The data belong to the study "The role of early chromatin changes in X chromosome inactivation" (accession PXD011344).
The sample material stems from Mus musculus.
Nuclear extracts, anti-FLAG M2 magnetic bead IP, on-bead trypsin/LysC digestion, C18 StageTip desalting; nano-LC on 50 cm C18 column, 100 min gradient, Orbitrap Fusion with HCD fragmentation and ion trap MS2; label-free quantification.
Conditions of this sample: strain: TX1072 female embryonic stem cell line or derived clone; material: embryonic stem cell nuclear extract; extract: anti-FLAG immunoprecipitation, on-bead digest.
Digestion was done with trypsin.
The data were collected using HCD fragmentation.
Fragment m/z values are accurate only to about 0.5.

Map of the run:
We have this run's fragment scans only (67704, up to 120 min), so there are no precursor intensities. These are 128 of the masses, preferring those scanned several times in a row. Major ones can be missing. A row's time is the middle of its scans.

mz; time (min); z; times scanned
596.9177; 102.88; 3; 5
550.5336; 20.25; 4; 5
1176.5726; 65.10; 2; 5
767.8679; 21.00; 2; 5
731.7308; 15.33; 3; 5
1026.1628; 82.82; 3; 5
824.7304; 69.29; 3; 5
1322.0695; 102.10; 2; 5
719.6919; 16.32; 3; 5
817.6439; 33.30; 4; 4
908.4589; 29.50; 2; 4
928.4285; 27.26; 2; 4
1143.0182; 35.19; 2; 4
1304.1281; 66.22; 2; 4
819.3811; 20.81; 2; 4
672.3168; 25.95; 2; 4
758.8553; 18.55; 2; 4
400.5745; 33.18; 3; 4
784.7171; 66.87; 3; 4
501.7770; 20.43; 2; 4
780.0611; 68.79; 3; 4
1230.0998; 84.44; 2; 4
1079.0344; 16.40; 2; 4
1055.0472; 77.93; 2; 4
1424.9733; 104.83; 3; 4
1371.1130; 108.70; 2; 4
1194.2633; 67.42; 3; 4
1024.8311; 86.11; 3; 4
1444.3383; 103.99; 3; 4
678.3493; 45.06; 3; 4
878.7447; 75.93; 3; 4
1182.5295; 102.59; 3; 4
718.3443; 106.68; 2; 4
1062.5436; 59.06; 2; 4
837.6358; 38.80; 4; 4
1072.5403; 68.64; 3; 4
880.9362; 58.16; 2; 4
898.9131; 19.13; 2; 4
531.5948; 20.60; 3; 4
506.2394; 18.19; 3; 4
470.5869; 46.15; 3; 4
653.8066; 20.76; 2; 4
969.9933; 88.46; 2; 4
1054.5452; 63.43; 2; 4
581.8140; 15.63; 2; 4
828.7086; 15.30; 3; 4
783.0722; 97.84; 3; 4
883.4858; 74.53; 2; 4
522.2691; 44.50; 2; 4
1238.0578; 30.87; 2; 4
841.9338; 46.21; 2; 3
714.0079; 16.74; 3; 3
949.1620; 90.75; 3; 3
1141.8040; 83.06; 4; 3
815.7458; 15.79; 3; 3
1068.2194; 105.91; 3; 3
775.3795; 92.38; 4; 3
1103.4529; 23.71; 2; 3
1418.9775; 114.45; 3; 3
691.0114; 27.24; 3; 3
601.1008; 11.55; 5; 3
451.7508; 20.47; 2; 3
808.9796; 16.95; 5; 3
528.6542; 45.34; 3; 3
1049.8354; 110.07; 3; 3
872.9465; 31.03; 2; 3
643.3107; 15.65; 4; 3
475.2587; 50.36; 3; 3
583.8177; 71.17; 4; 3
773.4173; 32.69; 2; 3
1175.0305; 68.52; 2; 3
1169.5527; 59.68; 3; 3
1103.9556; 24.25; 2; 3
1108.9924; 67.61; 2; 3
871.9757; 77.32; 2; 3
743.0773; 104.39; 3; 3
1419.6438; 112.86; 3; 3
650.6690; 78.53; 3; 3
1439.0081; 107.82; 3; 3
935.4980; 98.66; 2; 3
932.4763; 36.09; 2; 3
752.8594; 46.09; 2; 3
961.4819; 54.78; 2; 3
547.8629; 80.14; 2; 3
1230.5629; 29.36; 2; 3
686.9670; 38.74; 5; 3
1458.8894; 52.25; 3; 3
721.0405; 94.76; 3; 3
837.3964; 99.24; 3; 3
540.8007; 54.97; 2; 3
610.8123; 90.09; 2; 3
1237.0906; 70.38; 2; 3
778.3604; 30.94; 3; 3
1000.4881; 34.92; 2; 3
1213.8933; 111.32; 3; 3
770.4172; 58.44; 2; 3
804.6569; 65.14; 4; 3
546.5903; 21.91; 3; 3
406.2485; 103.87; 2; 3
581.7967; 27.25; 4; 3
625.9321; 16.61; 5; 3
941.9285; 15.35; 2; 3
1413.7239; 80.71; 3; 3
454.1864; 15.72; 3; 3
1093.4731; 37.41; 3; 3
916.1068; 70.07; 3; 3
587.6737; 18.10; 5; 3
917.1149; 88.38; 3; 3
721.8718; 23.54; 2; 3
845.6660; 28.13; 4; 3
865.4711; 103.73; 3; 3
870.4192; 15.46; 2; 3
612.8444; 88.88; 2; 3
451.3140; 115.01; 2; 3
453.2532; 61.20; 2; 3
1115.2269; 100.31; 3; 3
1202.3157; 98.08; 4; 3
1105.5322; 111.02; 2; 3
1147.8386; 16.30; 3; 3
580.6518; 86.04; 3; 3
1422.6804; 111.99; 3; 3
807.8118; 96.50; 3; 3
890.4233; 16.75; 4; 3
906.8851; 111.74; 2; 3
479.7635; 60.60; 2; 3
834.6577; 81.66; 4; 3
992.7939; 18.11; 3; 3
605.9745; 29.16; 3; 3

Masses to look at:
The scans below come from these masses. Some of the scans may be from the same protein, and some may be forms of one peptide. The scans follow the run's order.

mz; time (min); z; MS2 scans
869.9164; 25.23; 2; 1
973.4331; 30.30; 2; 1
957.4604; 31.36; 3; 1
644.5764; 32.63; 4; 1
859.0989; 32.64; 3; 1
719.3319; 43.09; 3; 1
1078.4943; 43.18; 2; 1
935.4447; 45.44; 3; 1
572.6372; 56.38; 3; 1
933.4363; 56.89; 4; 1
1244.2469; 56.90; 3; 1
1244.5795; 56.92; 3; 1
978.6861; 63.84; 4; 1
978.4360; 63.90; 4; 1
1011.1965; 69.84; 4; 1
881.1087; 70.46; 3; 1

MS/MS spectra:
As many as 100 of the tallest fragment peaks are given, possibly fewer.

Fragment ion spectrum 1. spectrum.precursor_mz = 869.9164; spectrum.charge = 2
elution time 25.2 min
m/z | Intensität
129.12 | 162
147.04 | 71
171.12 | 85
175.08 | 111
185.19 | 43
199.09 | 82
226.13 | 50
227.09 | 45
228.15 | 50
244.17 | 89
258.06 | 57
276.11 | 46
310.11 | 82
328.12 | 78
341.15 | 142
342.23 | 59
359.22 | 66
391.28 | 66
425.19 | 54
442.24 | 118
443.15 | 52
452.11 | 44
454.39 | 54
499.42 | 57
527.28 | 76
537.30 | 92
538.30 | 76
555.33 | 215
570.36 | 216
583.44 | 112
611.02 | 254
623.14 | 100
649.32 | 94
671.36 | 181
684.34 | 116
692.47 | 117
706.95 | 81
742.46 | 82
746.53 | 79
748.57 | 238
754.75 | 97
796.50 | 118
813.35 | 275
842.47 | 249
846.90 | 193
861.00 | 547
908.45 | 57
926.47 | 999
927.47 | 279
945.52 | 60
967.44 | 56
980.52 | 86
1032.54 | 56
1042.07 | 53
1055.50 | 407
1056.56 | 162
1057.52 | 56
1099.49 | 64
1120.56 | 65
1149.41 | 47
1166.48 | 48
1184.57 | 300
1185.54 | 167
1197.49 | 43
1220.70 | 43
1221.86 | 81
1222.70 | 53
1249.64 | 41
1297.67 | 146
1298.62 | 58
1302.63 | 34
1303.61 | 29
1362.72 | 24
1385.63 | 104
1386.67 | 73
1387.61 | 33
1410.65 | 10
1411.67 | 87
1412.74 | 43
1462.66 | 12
Putative peptide: TPENLEEPSATPNPSR
Confidence: almost certain
Source protein: Protein Shroom3 (Shroom3, Q9QXN0)
Matched peaks:
y9 926.47
p-H2O^2+ 861.00
y10 1055.50
y11 1184.57
y9 iso1 927.47
b7 813.35
y5 570.36
b5 555.33
y6 671.36
y11 iso1 1185.54
y10 iso1 1056.56
y12 1297.67
y3-H2O 341.15
b4 442.24
b6 684.34
y1 175.08
y12^2+ 649.32
b5-H2O 537.30
y2-H2O 244.17
y13 1411.67
b9-NH3 980.52
a2 171.12
b3-H2O 310.11
y7 742.46
b2 199.09
b3 328.12
a5 527.28
y3 359.22
y12 iso1 1298.62
y9-H2O 908.45
b4-NH3 425.19
y11-H2O 1166.48
y13 iso1 1412.74
b12-NH3 1249.64
b13-H2O 1362.72

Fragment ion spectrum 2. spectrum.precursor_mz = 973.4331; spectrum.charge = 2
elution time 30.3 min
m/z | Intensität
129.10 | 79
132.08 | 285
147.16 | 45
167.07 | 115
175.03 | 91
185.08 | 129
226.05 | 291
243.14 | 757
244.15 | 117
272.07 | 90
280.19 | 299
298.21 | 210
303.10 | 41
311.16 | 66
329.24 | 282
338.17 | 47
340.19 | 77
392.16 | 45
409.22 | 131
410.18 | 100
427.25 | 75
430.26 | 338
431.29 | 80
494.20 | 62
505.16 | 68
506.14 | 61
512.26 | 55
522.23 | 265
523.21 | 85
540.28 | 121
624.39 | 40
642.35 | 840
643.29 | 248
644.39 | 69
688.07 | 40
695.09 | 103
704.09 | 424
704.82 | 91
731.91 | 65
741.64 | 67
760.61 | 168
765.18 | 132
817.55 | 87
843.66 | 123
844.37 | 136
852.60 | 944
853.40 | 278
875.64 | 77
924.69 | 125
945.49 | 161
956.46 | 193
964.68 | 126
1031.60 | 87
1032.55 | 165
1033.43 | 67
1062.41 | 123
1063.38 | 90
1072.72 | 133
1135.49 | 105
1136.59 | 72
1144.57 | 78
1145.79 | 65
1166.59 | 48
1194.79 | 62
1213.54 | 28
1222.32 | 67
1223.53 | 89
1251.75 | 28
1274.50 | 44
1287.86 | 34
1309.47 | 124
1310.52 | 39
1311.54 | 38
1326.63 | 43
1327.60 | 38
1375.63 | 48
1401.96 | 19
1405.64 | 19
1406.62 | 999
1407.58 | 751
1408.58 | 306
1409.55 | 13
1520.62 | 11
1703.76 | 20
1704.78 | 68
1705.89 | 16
Putative peptide: NQPSLPSSCSTSDPDTPGR
Confidence: almost certain
Source protein: a variant or close relative of Protein Shroom3 (Shroom3, Q9QXN0)
Matched peaks:
y14 1406.62
y17^2+ 852.60
y6 642.35
b2 243.14
y14 iso1 1407.58
y14^2+ 704.09
y4 430.26
b2-NH3 226.05
y3 329.24
b5-H2O 522.23
y6 iso1 643.29
y15^2+ 760.61
y10 1032.55
y9 945.49
y8 844.37
b4-H2O 409.22
p-H2O^2+ 964.68
y13 1309.47
b5 540.28
y11 1135.49
y1 175.03
y4 iso1 431.29
b3 340.19
b4 427.25
y11 iso1 1136.59
y10 iso1 1033.43
y3-H2O 311.16
a5 512.26
y6-H2O 624.39
y13 iso1 1310.52
y17 1703.76

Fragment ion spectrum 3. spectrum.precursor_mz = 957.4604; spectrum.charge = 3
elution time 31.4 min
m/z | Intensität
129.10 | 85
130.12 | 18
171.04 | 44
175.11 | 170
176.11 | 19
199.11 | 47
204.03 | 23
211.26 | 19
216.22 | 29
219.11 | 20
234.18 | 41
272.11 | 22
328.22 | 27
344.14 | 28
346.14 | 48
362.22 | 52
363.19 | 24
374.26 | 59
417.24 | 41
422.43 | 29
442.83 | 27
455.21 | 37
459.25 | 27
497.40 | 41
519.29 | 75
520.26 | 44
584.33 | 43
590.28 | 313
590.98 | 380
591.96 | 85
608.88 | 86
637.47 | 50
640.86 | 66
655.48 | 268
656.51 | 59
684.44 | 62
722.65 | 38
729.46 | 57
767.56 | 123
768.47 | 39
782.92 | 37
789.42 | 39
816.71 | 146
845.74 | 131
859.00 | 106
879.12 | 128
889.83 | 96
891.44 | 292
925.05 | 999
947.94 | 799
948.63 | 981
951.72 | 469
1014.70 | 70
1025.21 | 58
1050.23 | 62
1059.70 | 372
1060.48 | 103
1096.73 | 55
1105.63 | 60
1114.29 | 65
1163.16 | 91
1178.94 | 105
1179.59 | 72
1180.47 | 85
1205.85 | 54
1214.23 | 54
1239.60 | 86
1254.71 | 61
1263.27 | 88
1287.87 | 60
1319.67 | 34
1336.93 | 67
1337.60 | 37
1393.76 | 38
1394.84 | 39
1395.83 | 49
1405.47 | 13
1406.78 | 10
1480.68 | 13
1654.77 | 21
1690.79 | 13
Putative peptide: TPFAEDQLHTVPERSPENS(ph)PPVKSK
Confidence: more likely than not
Alternative assignments: TPFAEDQLHTVPERS(ph)PENSPPVKSK (less likely)
Localization is not certain.
Source protein: Protein Shroom3 (Shroom3, Q9QXN0)
Matched peaks (top candidate):
p-H3PO4^3+ 925.05
p-H2O^3+ 951.72
b19-H3PO4^2+ 1059.70
y23^3+ or y24-H3PO4^3+ 891.44
y6 655.48
y14^2+ 816.71
b15-H2O^2+ 845.74
y14-H3PO4^2+ 767.56
y23-H3PO4^3+ 859.00
y21-H3PO4^2+ 1178.94
y20^2+ 1163.16
y22^2+ 1263.27
b11 1239.60
y1-H2O 129.10
y20-H3PO4^2+ 1114.29
y23-H3PO4^2+ 1287.87
y19^2+ 1105.63
y6 iso1 656.51
b18^2+ 1025.21
y19-H2O^2+ 1096.73
y22-H3PO4^2+ 1214.23
y3 362.22
y6-H2O 637.47
b3 346.14
b2 199.11
a2 171.04
y2 234.18
b4 417.24
b7 789.42
y2-H2O 216.22
y3-H2O 344.14

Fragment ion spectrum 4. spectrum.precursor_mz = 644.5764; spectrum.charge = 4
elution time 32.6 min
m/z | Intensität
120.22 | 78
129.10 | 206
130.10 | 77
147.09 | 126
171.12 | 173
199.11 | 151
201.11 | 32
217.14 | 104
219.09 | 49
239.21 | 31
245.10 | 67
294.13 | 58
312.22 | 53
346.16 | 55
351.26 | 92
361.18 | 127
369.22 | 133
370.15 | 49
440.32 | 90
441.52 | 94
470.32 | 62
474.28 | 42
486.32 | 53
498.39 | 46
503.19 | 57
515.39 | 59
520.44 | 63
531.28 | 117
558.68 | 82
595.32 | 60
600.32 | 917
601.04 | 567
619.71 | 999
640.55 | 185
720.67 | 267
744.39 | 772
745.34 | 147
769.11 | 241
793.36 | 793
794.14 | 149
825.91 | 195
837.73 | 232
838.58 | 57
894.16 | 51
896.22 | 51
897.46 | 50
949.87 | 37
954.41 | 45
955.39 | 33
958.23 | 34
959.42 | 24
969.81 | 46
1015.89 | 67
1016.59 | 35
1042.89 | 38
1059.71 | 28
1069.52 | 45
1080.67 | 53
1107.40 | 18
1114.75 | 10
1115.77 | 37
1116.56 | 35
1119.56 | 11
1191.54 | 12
Putative peptide: TPFAEDQLHTVPERSPENSPPVK
Confidence: almost certain
Source protein: Protein Shroom3 (Shroom3, Q9QXN0)
Matched peaks:
y21^3+ 793.36
y20^3+ 744.39
y19^3+ 720.67
y14^2+ 769.11
y15^2+ 837.73
y1-H2O 129.10
a2 171.12
b2 199.11
y1 147.09
y4 440.32
y15^3+ 558.68
F immonium 120.22
b9^2+ 520.44
b3 346.16
y16^2+ 894.16
y9 954.41
y20^2+ 1115.77
y17^2+ 958.23
y9 iso1 955.39

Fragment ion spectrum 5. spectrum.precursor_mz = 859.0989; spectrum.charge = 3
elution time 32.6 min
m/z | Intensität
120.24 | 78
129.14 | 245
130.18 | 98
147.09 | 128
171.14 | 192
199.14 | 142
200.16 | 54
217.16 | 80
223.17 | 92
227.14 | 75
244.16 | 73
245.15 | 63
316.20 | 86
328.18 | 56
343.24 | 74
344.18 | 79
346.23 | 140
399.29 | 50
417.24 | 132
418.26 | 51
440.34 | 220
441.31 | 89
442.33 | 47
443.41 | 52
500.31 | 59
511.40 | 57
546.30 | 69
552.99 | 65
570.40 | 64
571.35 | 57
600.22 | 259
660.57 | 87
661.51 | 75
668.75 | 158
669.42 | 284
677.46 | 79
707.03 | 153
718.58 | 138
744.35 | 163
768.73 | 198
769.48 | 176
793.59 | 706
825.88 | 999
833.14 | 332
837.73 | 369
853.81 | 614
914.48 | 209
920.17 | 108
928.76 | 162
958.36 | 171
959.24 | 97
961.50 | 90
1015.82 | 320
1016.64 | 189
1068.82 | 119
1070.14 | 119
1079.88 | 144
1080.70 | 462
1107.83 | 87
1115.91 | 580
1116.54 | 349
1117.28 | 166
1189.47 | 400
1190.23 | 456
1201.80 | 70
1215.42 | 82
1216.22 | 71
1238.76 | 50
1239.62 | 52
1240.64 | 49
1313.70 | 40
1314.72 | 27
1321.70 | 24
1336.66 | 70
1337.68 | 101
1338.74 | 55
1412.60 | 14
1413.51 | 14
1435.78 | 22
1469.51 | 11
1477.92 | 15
Same neutral mass as scan 4, in a different charge state and at about the same time. Recurring here: scan 4's b3, y1, y4, y14^2+, y15^2+, y17^2+, y20^2+ and y20^3+.
Putative peptide: TPFAEDQLHTVPERSPENSPPVK
Confidence: almost certain
Source protein: Protein Shroom3 (Shroom3, Q9QXN0)
Matched peaks:
y22^3+ 825.88
y20^2+ 1115.91
y21^2+ 1189.47
y15^2+ 837.73
y18^2+ 1015.82
y1-H2O 129.14
y4 440.34
y14^2+ 768.73
a2 171.14
y17^2+ 958.36
b20^2+ 1117.28
y20^3+ 744.35
y12^2+ or b12^2+ 668.75
y19^2+ 1079.88
b2 199.14
b3 346.23
y13^2+ 718.58
b4 417.24
y1 147.09
b19^2+ 1068.82
y4 iso1 441.31
b22^2+ 1215.42
y18^3+ 677.46
F immonium 120.24
y3 343.24
b5 546.30
b3-H2O 328.18
b4 iso1 418.26
b4-H2O 399.29
y13 1435.78

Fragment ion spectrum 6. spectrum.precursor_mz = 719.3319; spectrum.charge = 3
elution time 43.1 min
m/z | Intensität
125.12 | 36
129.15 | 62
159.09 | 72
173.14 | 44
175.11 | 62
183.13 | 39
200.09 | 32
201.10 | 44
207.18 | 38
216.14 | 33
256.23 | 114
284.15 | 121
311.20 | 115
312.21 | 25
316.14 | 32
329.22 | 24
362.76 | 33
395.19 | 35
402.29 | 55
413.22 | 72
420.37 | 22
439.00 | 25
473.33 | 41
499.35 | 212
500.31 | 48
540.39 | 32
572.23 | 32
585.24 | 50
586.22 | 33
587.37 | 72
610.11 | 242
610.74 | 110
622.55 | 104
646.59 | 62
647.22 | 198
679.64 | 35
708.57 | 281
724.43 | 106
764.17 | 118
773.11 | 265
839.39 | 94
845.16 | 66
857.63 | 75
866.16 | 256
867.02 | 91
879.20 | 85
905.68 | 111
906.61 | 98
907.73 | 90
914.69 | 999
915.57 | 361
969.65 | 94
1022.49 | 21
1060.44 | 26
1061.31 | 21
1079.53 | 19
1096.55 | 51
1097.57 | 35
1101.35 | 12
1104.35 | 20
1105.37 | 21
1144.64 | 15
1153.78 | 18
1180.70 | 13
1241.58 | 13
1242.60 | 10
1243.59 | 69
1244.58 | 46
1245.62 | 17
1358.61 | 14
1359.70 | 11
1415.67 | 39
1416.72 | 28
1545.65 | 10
Putative peptide: LSQPWEGDFQEDHNANLR
Confidence: almost certain
Source protein: Protein Shroom3 (Shroom3, Q9QXN0)
Matched peaks:
y15^2+ 914.69
y12^2+ 708.57
y13^2+ 773.11
y14^2+ 866.16
y15^3+ 610.11
y13-H2O^2+ 764.17
b3-H2O 311.20
y15-H2O^2+ 905.68
y6 724.43
y10^2+ 622.55
y7 839.39
y16-H2O^2+ 969.65
y5 587.37
W immonium 159.09
y10 1243.59
y1 175.11
y3 402.29
y9 1096.55
y10 iso1 1244.58
b2 201.10
a2 173.14
y4 473.33
y12 1415.67
b2-H2O 183.13
y9 iso1 1097.57
y6^2+ 362.76
y12 iso1 1416.72
b9 1060.44
b3 329.22
y7^2+ 420.37
b9 iso1 1061.31
y11 1358.61
y11 iso1 1359.70

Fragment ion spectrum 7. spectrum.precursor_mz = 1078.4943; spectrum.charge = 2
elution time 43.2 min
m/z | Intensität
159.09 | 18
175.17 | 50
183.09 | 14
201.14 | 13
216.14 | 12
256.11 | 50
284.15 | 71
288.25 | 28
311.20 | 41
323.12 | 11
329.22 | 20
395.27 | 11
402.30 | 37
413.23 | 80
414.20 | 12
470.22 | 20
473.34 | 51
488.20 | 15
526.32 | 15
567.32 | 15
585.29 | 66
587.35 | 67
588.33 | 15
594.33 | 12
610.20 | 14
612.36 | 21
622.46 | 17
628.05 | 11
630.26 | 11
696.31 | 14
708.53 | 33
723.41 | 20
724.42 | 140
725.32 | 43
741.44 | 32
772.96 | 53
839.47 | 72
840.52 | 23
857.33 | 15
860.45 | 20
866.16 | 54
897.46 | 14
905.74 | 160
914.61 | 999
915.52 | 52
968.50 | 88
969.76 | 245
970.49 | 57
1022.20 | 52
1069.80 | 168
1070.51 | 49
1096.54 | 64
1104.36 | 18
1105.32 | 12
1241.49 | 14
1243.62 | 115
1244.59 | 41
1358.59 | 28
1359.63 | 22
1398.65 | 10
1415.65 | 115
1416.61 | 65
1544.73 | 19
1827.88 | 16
Same neutral mass as scan 6, at another charge and at about the same time. Shared peaks include scan 6's y9, y10, y11, y12, y12^2+, y13^2+, y14^2+ and y15^2+.
Putative peptide: LSQPWEGDFQEDHNANLR
Confidence: almost certain
Source protein: Protein Shroom3 (Shroom3, Q9QXN0)
Matched peaks:
y15^2+ 914.61
y16-H2O^2+ 969.76
p-H2O^2+ 1069.80
y15-H2O^2+ 905.74
y6 724.42
y12 1415.65
y10 1243.62
y8 968.50
y7 839.47
y5 587.35
y12 iso1 1416.61
y9 1096.54
y14^2+ 866.16
y13^2+ 772.96
y17^2+ 1022.20
y4 473.34
y1 175.17
y6 iso1 725.32
b3-H2O 311.20
y10 iso1 1244.59
y3 402.30
y12^2+ 708.53
b6 741.44
y2 288.25
y11 1358.59
y7 iso1 840.52
y11 iso1 1359.63
b5 612.36
b6-H2O 723.41
b3 329.22
W immonium 159.09
y5 iso1 588.33
b2 201.14
b5-H2O 594.33

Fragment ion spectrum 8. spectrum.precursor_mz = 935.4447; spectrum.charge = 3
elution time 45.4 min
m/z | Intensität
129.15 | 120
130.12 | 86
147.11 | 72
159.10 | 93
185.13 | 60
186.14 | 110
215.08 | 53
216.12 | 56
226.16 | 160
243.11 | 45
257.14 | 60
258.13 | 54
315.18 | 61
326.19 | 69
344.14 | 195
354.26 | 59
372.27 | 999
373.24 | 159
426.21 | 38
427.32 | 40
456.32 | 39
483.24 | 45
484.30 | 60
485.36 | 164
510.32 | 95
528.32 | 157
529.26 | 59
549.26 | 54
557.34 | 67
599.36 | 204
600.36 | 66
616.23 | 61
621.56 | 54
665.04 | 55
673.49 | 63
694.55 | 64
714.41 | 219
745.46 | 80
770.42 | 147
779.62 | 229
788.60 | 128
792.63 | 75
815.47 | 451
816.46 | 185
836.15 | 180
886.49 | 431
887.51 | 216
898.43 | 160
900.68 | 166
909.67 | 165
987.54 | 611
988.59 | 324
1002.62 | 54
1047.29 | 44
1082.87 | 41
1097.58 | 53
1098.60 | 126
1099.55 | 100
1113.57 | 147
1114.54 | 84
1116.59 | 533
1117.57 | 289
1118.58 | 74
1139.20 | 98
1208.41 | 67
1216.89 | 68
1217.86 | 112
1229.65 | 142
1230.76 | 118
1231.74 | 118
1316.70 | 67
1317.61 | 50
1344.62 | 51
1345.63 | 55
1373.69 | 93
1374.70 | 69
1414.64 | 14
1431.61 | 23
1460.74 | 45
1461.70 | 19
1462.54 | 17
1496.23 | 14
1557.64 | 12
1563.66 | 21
Putative peptide: GKGTPSPSWSQQCSGSLETATDNLPQK
Confidence: almost certain
Source protein: Protein Shroom3 (Shroom3, Q9QXN0)
Matched peaks:
y3 372.27
y9 987.54
y10 1116.59
y7 815.47
y8 886.49
y9 iso1 988.59
y10 iso1 1117.57
b16-H2O^2+ 779.62
y6 714.41
y8 iso1 887.51
y5 599.36
b4 344.14
y7 iso1 816.46
b17-H2O^2+ 836.15
b18-H2O^2+ 900.68
b18^2+ 909.67
y4 485.36
b9 898.43
b3-NH3 226.16
y3 iso1 373.24
b6 528.32
b11 1113.57
y11 1229.65
b16^2+ 788.60
y10-H2O 1098.60
y1-H2O 129.15
y11 iso1 1230.76
b2 186.14
y21^2+ 1139.20
b6-H2O 510.32
y13 1373.69
W immonium 159.10
b11 iso1 1114.54
y1 147.11
b4-H2O 326.19
y13 iso1 1374.70
y12 1316.70
b11^2+ 557.34
y5 iso1 600.36
y2-H2O 257.14
y3-H2O 354.26
b6 iso1 529.26
b12^2+ 621.56
b13 1344.62
y12 iso1 1317.61
y14 1460.74
y19^2+ 1047.29
b14 1431.61
y15 1563.66
y14 iso1 1461.70
b14-NH3 1414.64

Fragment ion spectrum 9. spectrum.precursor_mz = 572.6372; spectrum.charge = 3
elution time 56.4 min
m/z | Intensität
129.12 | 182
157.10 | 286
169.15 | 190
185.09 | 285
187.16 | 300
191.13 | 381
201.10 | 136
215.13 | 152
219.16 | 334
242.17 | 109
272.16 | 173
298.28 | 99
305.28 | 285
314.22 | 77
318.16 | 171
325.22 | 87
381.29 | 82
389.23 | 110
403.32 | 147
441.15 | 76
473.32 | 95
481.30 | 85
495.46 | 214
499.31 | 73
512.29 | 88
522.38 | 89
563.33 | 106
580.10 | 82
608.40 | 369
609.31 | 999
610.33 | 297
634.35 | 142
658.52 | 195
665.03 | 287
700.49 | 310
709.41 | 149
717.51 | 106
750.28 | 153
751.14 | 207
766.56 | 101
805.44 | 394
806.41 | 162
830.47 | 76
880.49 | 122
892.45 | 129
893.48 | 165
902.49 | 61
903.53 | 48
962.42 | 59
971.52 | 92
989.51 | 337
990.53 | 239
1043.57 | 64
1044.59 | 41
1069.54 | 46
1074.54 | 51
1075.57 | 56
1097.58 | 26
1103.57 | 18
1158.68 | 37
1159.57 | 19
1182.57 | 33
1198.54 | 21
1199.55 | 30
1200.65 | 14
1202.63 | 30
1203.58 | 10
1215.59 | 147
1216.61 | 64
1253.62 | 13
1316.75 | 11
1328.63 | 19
Putative peptide: AASLSSPLPSPVPSSYR
Confidence: highly likely
Source protein: a variant or close relative of Protein Shroom3 (Shroom3, Q9QXN0)
Matched peaks:
y5 609.31
y7 805.44
y9 989.51
y5 iso1 610.33
y1-H2O 157.10
y5^2+ 305.28
y9 iso1 990.53
y9^2+ 495.46
b10-H2O 893.48
y7 iso1 806.41
b8-H2O 709.41
y7^2+ 403.32
y8 892.45
y9-H2O 971.52
y4 512.29
b4-H2O 325.22
b6-H2O 499.31
y11-NH3 1182.57
y11 1199.55
y11 iso1 1200.65

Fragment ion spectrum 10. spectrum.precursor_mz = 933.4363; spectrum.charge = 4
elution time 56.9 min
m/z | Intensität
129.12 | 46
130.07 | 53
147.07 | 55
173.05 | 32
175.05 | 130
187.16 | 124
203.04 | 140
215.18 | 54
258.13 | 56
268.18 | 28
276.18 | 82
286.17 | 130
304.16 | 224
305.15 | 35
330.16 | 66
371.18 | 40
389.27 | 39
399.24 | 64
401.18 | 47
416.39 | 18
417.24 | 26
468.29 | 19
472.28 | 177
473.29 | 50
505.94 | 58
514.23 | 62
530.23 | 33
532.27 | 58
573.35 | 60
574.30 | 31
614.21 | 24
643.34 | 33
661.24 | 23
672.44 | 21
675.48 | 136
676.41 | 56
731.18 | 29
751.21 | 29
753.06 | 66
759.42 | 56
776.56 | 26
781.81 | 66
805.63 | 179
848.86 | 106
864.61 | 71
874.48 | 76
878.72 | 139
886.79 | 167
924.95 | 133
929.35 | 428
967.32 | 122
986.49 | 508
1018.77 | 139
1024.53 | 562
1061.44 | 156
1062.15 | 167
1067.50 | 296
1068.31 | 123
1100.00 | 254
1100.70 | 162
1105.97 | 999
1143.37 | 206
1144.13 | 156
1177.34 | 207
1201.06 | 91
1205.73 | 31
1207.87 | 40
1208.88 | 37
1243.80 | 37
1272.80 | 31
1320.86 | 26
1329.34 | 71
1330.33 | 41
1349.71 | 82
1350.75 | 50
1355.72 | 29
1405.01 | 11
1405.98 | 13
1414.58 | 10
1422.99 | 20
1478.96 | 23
Putative peptide: MATLDENGNQNEASRPGFAFCQPLEHNSVTPVEK
Confidence: almost certain
Source protein: Protein Shroom3 (Shroom3, Q9QXN0)
Matched peaks:
y30^3+ 1105.97
y28^3+ 1024.53
y27^3+ 986.49
b3 304.16
y31^3+ 1143.37
y22^3+ 805.63
y4 472.28
y24^3+ 886.79
b2 203.04
y12^2+ 675.48
a2 175.05
b3-H2O 286.17
b18^2+ or y26^3+ 967.32
y23^3+ 848.86
y12 1349.71
y2 276.18
y24^2+ 1329.34
b4-H2O 399.24
b5-H2O 514.23
y5 573.35
y9^2+ 505.94
b5 532.27
y2-H2O 258.13
y7 759.42
y1 147.07
y1-NH3 130.07
y12 iso1 1350.75
y4 iso1 473.29
y1-H2O 129.12
y22^2+ 1207.87
a4 389.27
b4 417.24
b6 661.24
y27^2+ 1478.96
y6 672.44

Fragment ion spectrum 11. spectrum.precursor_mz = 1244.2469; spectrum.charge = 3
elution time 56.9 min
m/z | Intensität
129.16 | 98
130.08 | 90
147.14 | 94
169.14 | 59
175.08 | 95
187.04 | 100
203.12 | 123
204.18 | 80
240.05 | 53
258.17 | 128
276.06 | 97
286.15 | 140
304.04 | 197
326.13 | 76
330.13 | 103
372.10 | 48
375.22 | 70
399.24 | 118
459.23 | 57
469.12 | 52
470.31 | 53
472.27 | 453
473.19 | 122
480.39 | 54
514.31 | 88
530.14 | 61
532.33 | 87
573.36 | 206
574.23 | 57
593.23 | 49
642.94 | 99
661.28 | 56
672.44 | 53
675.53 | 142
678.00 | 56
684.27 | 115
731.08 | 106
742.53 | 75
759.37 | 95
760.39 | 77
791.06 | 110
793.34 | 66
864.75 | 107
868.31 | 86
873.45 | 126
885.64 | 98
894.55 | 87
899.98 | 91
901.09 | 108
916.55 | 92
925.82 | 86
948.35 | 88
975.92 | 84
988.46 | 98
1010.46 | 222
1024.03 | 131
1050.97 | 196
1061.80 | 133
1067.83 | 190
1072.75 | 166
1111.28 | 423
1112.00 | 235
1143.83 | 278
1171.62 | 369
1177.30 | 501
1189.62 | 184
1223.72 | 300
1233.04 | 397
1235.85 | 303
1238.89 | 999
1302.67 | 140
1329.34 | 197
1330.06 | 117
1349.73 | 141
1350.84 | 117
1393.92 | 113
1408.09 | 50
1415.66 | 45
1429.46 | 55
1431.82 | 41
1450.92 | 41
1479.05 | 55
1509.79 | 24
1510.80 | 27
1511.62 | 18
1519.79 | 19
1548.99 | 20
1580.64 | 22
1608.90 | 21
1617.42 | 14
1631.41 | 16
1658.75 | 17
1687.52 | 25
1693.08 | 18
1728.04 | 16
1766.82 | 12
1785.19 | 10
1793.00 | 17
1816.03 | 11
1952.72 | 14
Same neutral mass as scan 10, at another charge and at about the same time. Shared peaks include that scan's y2, y4, y5, y6, y7, y12, y12^2+ and y24^2+.
Putative peptide: MATLDENGNQNEASRPGFAFCQPLEHNSVTPVEK
Confidence: almost certain
Source protein: Protein Shroom3 (Shroom3, Q9QXN0)
Matched peaks:
y32^3+ 1177.30
y4 472.27
y9 1010.46
y5 573.36
b3 304.04
y24^2+ 1329.34
y19^2+ 1050.97
y12^2+ 675.53
y12 1349.73
b3-H2O 286.15
y2-H2O 258.17
y8 873.45
b2 203.12
y4 iso1 473.19
b4-H2O 399.24
y12 iso1 1350.84
y14^2+ 791.06
b16^2+ or y15^2+ 864.75
y1-H2O 129.16
y2 276.06
y7 759.37
a2 175.08
y1 147.14
y16^2+ 899.98
b5-H2O 514.31
b5 532.33
y7-NH3 742.53
y3 375.22
y5 iso1 574.23
b6 661.28
y6 672.44
y14 1580.64

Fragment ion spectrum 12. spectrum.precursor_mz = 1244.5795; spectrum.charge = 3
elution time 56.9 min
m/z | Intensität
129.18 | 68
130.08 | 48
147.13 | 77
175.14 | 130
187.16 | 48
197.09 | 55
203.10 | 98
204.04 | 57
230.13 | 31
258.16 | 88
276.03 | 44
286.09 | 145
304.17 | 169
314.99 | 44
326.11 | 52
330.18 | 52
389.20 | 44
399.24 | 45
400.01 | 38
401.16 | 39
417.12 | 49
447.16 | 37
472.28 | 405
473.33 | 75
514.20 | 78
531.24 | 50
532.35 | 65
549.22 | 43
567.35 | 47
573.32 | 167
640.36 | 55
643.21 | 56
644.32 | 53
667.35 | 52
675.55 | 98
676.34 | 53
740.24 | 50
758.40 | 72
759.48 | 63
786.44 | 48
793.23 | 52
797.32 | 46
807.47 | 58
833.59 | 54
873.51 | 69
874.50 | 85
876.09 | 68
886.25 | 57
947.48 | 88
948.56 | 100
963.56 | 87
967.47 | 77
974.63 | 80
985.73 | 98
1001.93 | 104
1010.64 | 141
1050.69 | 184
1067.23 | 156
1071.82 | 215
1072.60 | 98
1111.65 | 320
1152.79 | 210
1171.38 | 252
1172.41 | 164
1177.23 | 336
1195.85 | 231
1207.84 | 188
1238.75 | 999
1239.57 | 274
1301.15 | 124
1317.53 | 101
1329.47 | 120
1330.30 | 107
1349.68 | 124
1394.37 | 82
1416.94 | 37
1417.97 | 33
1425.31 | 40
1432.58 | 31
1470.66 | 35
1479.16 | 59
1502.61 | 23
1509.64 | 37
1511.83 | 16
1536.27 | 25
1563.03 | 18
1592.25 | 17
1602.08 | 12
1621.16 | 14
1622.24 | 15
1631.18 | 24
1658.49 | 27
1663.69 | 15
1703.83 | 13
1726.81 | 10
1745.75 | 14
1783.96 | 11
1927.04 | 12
Putative peptide: MATLDEN(deam)GNQNEASRPGFAFCQPLEHNSVTPVEK
Confidence: less likely
Alternative assignments: MATLDENGNQNEASRPGFAFCQPLEHNSVTPVEK with an M+1 precursor (less likely); MATLDENGN(deam)QNEASRPGFAFCQPLEHNSVTPVEK (less likely); MATLDENGNQNEASR(cit)PGFAFCQPLEHNSVTPVEK (less likely)
Source protein: Protein Shroom3 (Shroom3, Q9QXN0)
Matched peaks (top candidate):
p-H2O^3+ 1238.75
y4 472.28
y32^3+ 1177.23
b11-H2O or y32-H2O^3+ 1171.38
b33^3+ 1195.85
y22^2+ 1207.84
y19^2+ 1050.69
b3 304.17
y5 573.32
b3-H2O 286.09
y9 1010.64
a2 175.14
y12 1349.68
y24^2+ 1329.47
y18^2+ 1001.93
b2 203.10
y12^2+ 675.55
y2-H2O 258.16
b9 947.48
b5-H2O 514.20
y1 147.13
y4 iso1 473.33
b7-H2O 758.40
y8 873.51
y1-H2O 129.18
b5 532.35
b6-H2O 643.21
b4-H2O 399.24
y30^2+ 1658.49
y28^2+ 1536.27
b30^2+ 1631.18

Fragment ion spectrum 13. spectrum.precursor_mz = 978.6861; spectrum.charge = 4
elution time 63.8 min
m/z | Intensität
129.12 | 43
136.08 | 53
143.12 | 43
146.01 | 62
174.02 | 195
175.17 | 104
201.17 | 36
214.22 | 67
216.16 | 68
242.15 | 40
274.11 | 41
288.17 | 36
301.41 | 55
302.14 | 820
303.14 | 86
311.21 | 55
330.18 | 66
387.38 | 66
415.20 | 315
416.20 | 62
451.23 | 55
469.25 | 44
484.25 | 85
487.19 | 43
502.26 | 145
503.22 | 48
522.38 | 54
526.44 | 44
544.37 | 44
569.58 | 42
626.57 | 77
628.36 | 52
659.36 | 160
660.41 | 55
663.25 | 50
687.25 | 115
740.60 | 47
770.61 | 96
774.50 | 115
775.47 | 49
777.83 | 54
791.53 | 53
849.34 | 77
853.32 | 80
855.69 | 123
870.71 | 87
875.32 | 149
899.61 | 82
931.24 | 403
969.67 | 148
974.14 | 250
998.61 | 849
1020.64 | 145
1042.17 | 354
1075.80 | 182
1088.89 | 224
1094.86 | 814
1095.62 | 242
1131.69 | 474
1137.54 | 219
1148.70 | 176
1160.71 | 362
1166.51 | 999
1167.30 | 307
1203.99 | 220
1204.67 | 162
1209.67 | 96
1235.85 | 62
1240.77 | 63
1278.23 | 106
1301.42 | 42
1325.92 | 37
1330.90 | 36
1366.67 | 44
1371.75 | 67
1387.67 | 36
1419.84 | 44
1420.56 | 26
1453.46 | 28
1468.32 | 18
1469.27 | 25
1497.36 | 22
Putative peptide: (carb)-MQISQGTMGPPWHQSYHSSSSTSDLSNYDHAYLR
Confidence: more likely than not
Source protein: Protein Shroom3 (Shroom3, Q9QXN0), if the peptide is right
Matched peaks:
y31^3+ 1166.51
y26^3+ 998.61
y29^3+ 1094.86
y27^3+ 1042.17
p-H2O^4+ 974.14
y32^3+ 1203.99
y28^3+ 1075.80
y5 659.36
y18^2+ 1020.64
b15^2+ 855.69
y6 774.50
y22^2+ 1278.23
y21^2+ 1209.67
y5^2+ 330.18
y3 451.23
y5 iso1 660.41
y4 522.38
y13^2+ 777.83
Y immonium 136.08
y6 iso1 775.47
y11 1366.67
y8^2+ 526.44
y7^2+ 469.25
y24^2+ 1419.84
b25^2+ 1387.67
y2 288.17

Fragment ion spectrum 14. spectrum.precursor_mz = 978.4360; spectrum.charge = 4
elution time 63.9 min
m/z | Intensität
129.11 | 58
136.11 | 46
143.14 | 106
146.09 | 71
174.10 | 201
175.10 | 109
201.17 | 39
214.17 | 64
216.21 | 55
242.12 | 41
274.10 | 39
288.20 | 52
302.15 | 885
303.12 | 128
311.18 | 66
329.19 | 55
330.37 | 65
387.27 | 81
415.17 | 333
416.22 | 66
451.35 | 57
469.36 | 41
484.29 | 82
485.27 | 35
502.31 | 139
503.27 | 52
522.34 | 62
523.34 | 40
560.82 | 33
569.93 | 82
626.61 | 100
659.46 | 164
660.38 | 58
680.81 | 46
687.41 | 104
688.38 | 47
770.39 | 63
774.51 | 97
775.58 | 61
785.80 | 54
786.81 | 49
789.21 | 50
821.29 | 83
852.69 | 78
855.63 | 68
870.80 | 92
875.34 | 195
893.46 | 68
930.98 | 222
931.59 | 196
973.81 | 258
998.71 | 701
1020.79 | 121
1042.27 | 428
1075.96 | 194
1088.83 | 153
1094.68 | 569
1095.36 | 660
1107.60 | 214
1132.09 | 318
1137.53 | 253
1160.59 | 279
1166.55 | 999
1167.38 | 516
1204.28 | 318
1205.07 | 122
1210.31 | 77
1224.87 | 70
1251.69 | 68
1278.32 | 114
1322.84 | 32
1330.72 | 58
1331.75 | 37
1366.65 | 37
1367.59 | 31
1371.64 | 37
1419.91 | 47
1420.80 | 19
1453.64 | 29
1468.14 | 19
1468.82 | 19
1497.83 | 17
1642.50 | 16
Putative peptide: (ac)-MQISQGTMGPPWHQSYHSSSSTSDLSNYDHAYLR
Confidence: almost certain
Source protein: Protein Shroom3 (Shroom3, Q9QXN0)
Matched peaks:
y31^3+ 1166.55
b2 302.15
y29^3+ 1094.68
y27^3+ 1042.27
b3 415.17
y32^3+ 1204.28
b1 174.10
y28^3+ 1075.96
y5 659.46
y29-H2O^3+ or y29-NH3^3+ 1088.83
b4 502.31
y18^2+ 1020.79
y22^2+ 1278.32
y1 175.10
b6 687.41
y10^2+ 626.61
y6 774.51
y14^2+ 821.29
b4-H2O 484.29
y9^2+ 569.93
a3 387.27
a1 146.09
y10 1251.69
b3 iso1 416.22
y5^2+ 330.37
b7-H2O 770.39
y4 522.34
y6 iso1 775.58
y5 iso1 660.38
b24^2+ 1330.72
y3 451.35
b4 iso1 503.27
y2 288.20
b6 iso1 688.38
y24^2+ 1419.91
Y immonium 136.11
y7^2+ 469.36
a2 274.10
y11 1366.65
y11 iso1 1367.59
y12 1453.64

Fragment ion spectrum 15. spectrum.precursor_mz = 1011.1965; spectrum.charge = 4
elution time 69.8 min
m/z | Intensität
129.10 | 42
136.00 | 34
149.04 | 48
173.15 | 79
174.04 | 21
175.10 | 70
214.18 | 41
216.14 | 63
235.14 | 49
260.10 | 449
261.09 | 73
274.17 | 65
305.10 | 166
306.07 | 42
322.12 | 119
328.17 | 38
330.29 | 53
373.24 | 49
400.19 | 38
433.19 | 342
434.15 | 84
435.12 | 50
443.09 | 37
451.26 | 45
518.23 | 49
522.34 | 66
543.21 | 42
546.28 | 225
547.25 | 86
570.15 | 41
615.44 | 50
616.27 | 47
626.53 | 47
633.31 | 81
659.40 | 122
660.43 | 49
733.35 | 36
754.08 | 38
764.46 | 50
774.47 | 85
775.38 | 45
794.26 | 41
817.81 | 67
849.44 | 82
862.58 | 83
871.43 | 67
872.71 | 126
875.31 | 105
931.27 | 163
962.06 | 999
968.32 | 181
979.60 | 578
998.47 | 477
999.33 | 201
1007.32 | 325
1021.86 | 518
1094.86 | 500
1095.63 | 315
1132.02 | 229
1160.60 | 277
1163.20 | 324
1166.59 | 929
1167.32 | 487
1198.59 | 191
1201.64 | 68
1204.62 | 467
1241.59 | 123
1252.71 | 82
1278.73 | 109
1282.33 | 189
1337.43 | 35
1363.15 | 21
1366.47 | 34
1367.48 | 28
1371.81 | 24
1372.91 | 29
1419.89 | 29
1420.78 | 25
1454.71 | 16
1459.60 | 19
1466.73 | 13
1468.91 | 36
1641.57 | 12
Relative to scan 14, the neutral mass is about 131.04 Da heavier. Recurring here: that scan's y4, y5, y5^2+, y6, y10^2+, y24^2+, y29^3+ and y31^3+. Moved by the same mass: scan 14's b1 to 305.10 (b2 here), b2 to 433.19 (b3 here), b3 to 546.28 (b4 here), b4 to 633.31 (b5 here).
Putative peptide: (ac)-MMQISQGTMGPPWHQSYHSSSSTSDLSNYDHAYLR
Confidence: almost certain
Source protein: Protein Shroom3 (Shroom3, Q9QXN0)
Matched peaks:
y31^3+ 1166.59
y25^3+ 979.60
y29^3+ 1094.86
b11 1204.62
b3 433.19
y31-H2O^3+ or y31-NH3^3+ 1160.60
b4 546.28
b2 305.10
b25^3+ 931.27
y5 659.40
b4 iso1 547.25
y6 774.47
b3 iso1 434.15
b5 633.31
y1 175.10
y4 522.34
y5^2+ 330.29
y5 iso1 660.43
y10^2+ 626.53
y3 451.26
y6 iso1 775.38
a6 733.35
Y immonium 136.00
y24^2+ 1419.89

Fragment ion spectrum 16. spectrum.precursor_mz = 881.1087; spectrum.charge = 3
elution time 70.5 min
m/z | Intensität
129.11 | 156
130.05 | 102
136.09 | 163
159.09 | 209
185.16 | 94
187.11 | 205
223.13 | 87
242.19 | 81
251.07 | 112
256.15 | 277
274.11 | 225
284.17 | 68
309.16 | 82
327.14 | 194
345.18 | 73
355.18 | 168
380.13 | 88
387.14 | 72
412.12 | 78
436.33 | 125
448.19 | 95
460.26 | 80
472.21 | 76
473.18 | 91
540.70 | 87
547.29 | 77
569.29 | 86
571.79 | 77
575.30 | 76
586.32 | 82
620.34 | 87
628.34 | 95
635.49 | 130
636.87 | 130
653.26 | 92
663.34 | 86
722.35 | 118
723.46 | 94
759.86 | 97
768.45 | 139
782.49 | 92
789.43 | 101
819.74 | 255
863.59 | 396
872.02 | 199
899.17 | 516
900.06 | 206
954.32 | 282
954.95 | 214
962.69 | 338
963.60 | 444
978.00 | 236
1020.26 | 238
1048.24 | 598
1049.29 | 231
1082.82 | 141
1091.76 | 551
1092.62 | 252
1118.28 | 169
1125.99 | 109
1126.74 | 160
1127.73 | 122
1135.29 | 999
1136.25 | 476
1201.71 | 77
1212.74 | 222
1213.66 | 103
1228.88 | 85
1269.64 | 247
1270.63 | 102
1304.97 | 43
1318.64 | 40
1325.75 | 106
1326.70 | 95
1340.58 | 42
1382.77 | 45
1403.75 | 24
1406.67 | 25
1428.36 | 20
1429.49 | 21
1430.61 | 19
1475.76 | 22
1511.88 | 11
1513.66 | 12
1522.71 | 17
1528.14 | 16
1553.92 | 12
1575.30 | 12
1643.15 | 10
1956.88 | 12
Putative peptide: ADSVSSGLQAGDEVIHINEVALSSSR
Confidence: almost certain
Source protein: a variant or close relative of Protein Shroom3 (Shroom3, Q9QXN0)
Matched peaks:
y22^2+ 1135.29
y20^2+ 1048.24
y21^2+ 1091.76
y17^2+ 899.17
y16^2+ 863.59
y9 962.69
b3-H2O 256.15
b3 274.11
y11 1212.74
a2 159.09
b2 187.11
b4-H2O 355.18
y21-H2O^2+ 1082.82
y14-H2O^2+ 768.45
y4 436.33
y12 1325.75
y11 iso1 1213.66
y12 iso1 1326.70
y6 620.34
y12^2+ 663.34
b7-H2O 586.32
b5 460.26
b6 547.29
a4 345.18
y14 1553.92

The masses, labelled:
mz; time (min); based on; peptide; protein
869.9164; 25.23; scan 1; TPENLEEPSATPNPSR; Shroom3
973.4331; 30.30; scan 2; NQPSLPSSCSTSDPDTPGR; a variant or close relative of Shroom3
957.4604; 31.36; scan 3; TPFAEDQLHTVPERSPENS(ph)PPVKSK (site uncertain); Shroom3
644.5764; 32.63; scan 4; TPFAEDQLHTVPERSPENSPPVK; Shroom3
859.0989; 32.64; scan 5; TPFAEDQLHTVPERSPENSPPVK; Shroom3
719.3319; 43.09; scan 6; LSQPWEGDFQEDHNANLR; Shroom3
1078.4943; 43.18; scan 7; LSQPWEGDFQEDHNANLR; Shroom3
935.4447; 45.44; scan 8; GKGTPSPSWSQQCSGSLETATDNLPQK; Shroom3
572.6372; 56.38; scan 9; AASLSSPLPSPVPSSYR; a variant or close relative of Shroom3
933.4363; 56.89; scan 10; MATLDENGNQNEASRPGFAFCQPLEHNSVTPVEK; Shroom3
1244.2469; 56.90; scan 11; MATLDENGNQNEASRPGFAFCQPLEHNSVTPVEK; Shroom3
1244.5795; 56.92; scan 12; MATLDEN(deam)GNQNEASRPGFAFCQPLEHNSVTPVEK (modification uncertain); Shroom3
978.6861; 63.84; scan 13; (carb)-MQISQGTMGPPWHQSYHSSSSTSDLSNYDHAYLR (uncertain); Shroom3, if the peptide is right
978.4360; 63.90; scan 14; (ac)-MQISQGTMGPPWHQSYHSSSSTSDLSNYDHAYLR; Shroom3
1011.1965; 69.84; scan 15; (ac)-MMQISQGTMGPPWHQSYHSSSSTSDLSNYDHAYLR; Shroom3
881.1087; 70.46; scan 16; ADSVSSGLQAGDEVIHINEVALSSSR; a variant or close relative of Shroom3

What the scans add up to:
- Scans 1, 2, 3, 4, 5, 6, 7, 8, 9, 10, 11, 12, 14, 15 and 16: 11 peptides of Protein Shroom3 (Shroom3, Q9QXN0) or of its close relatives. Scan 13 may belong here too.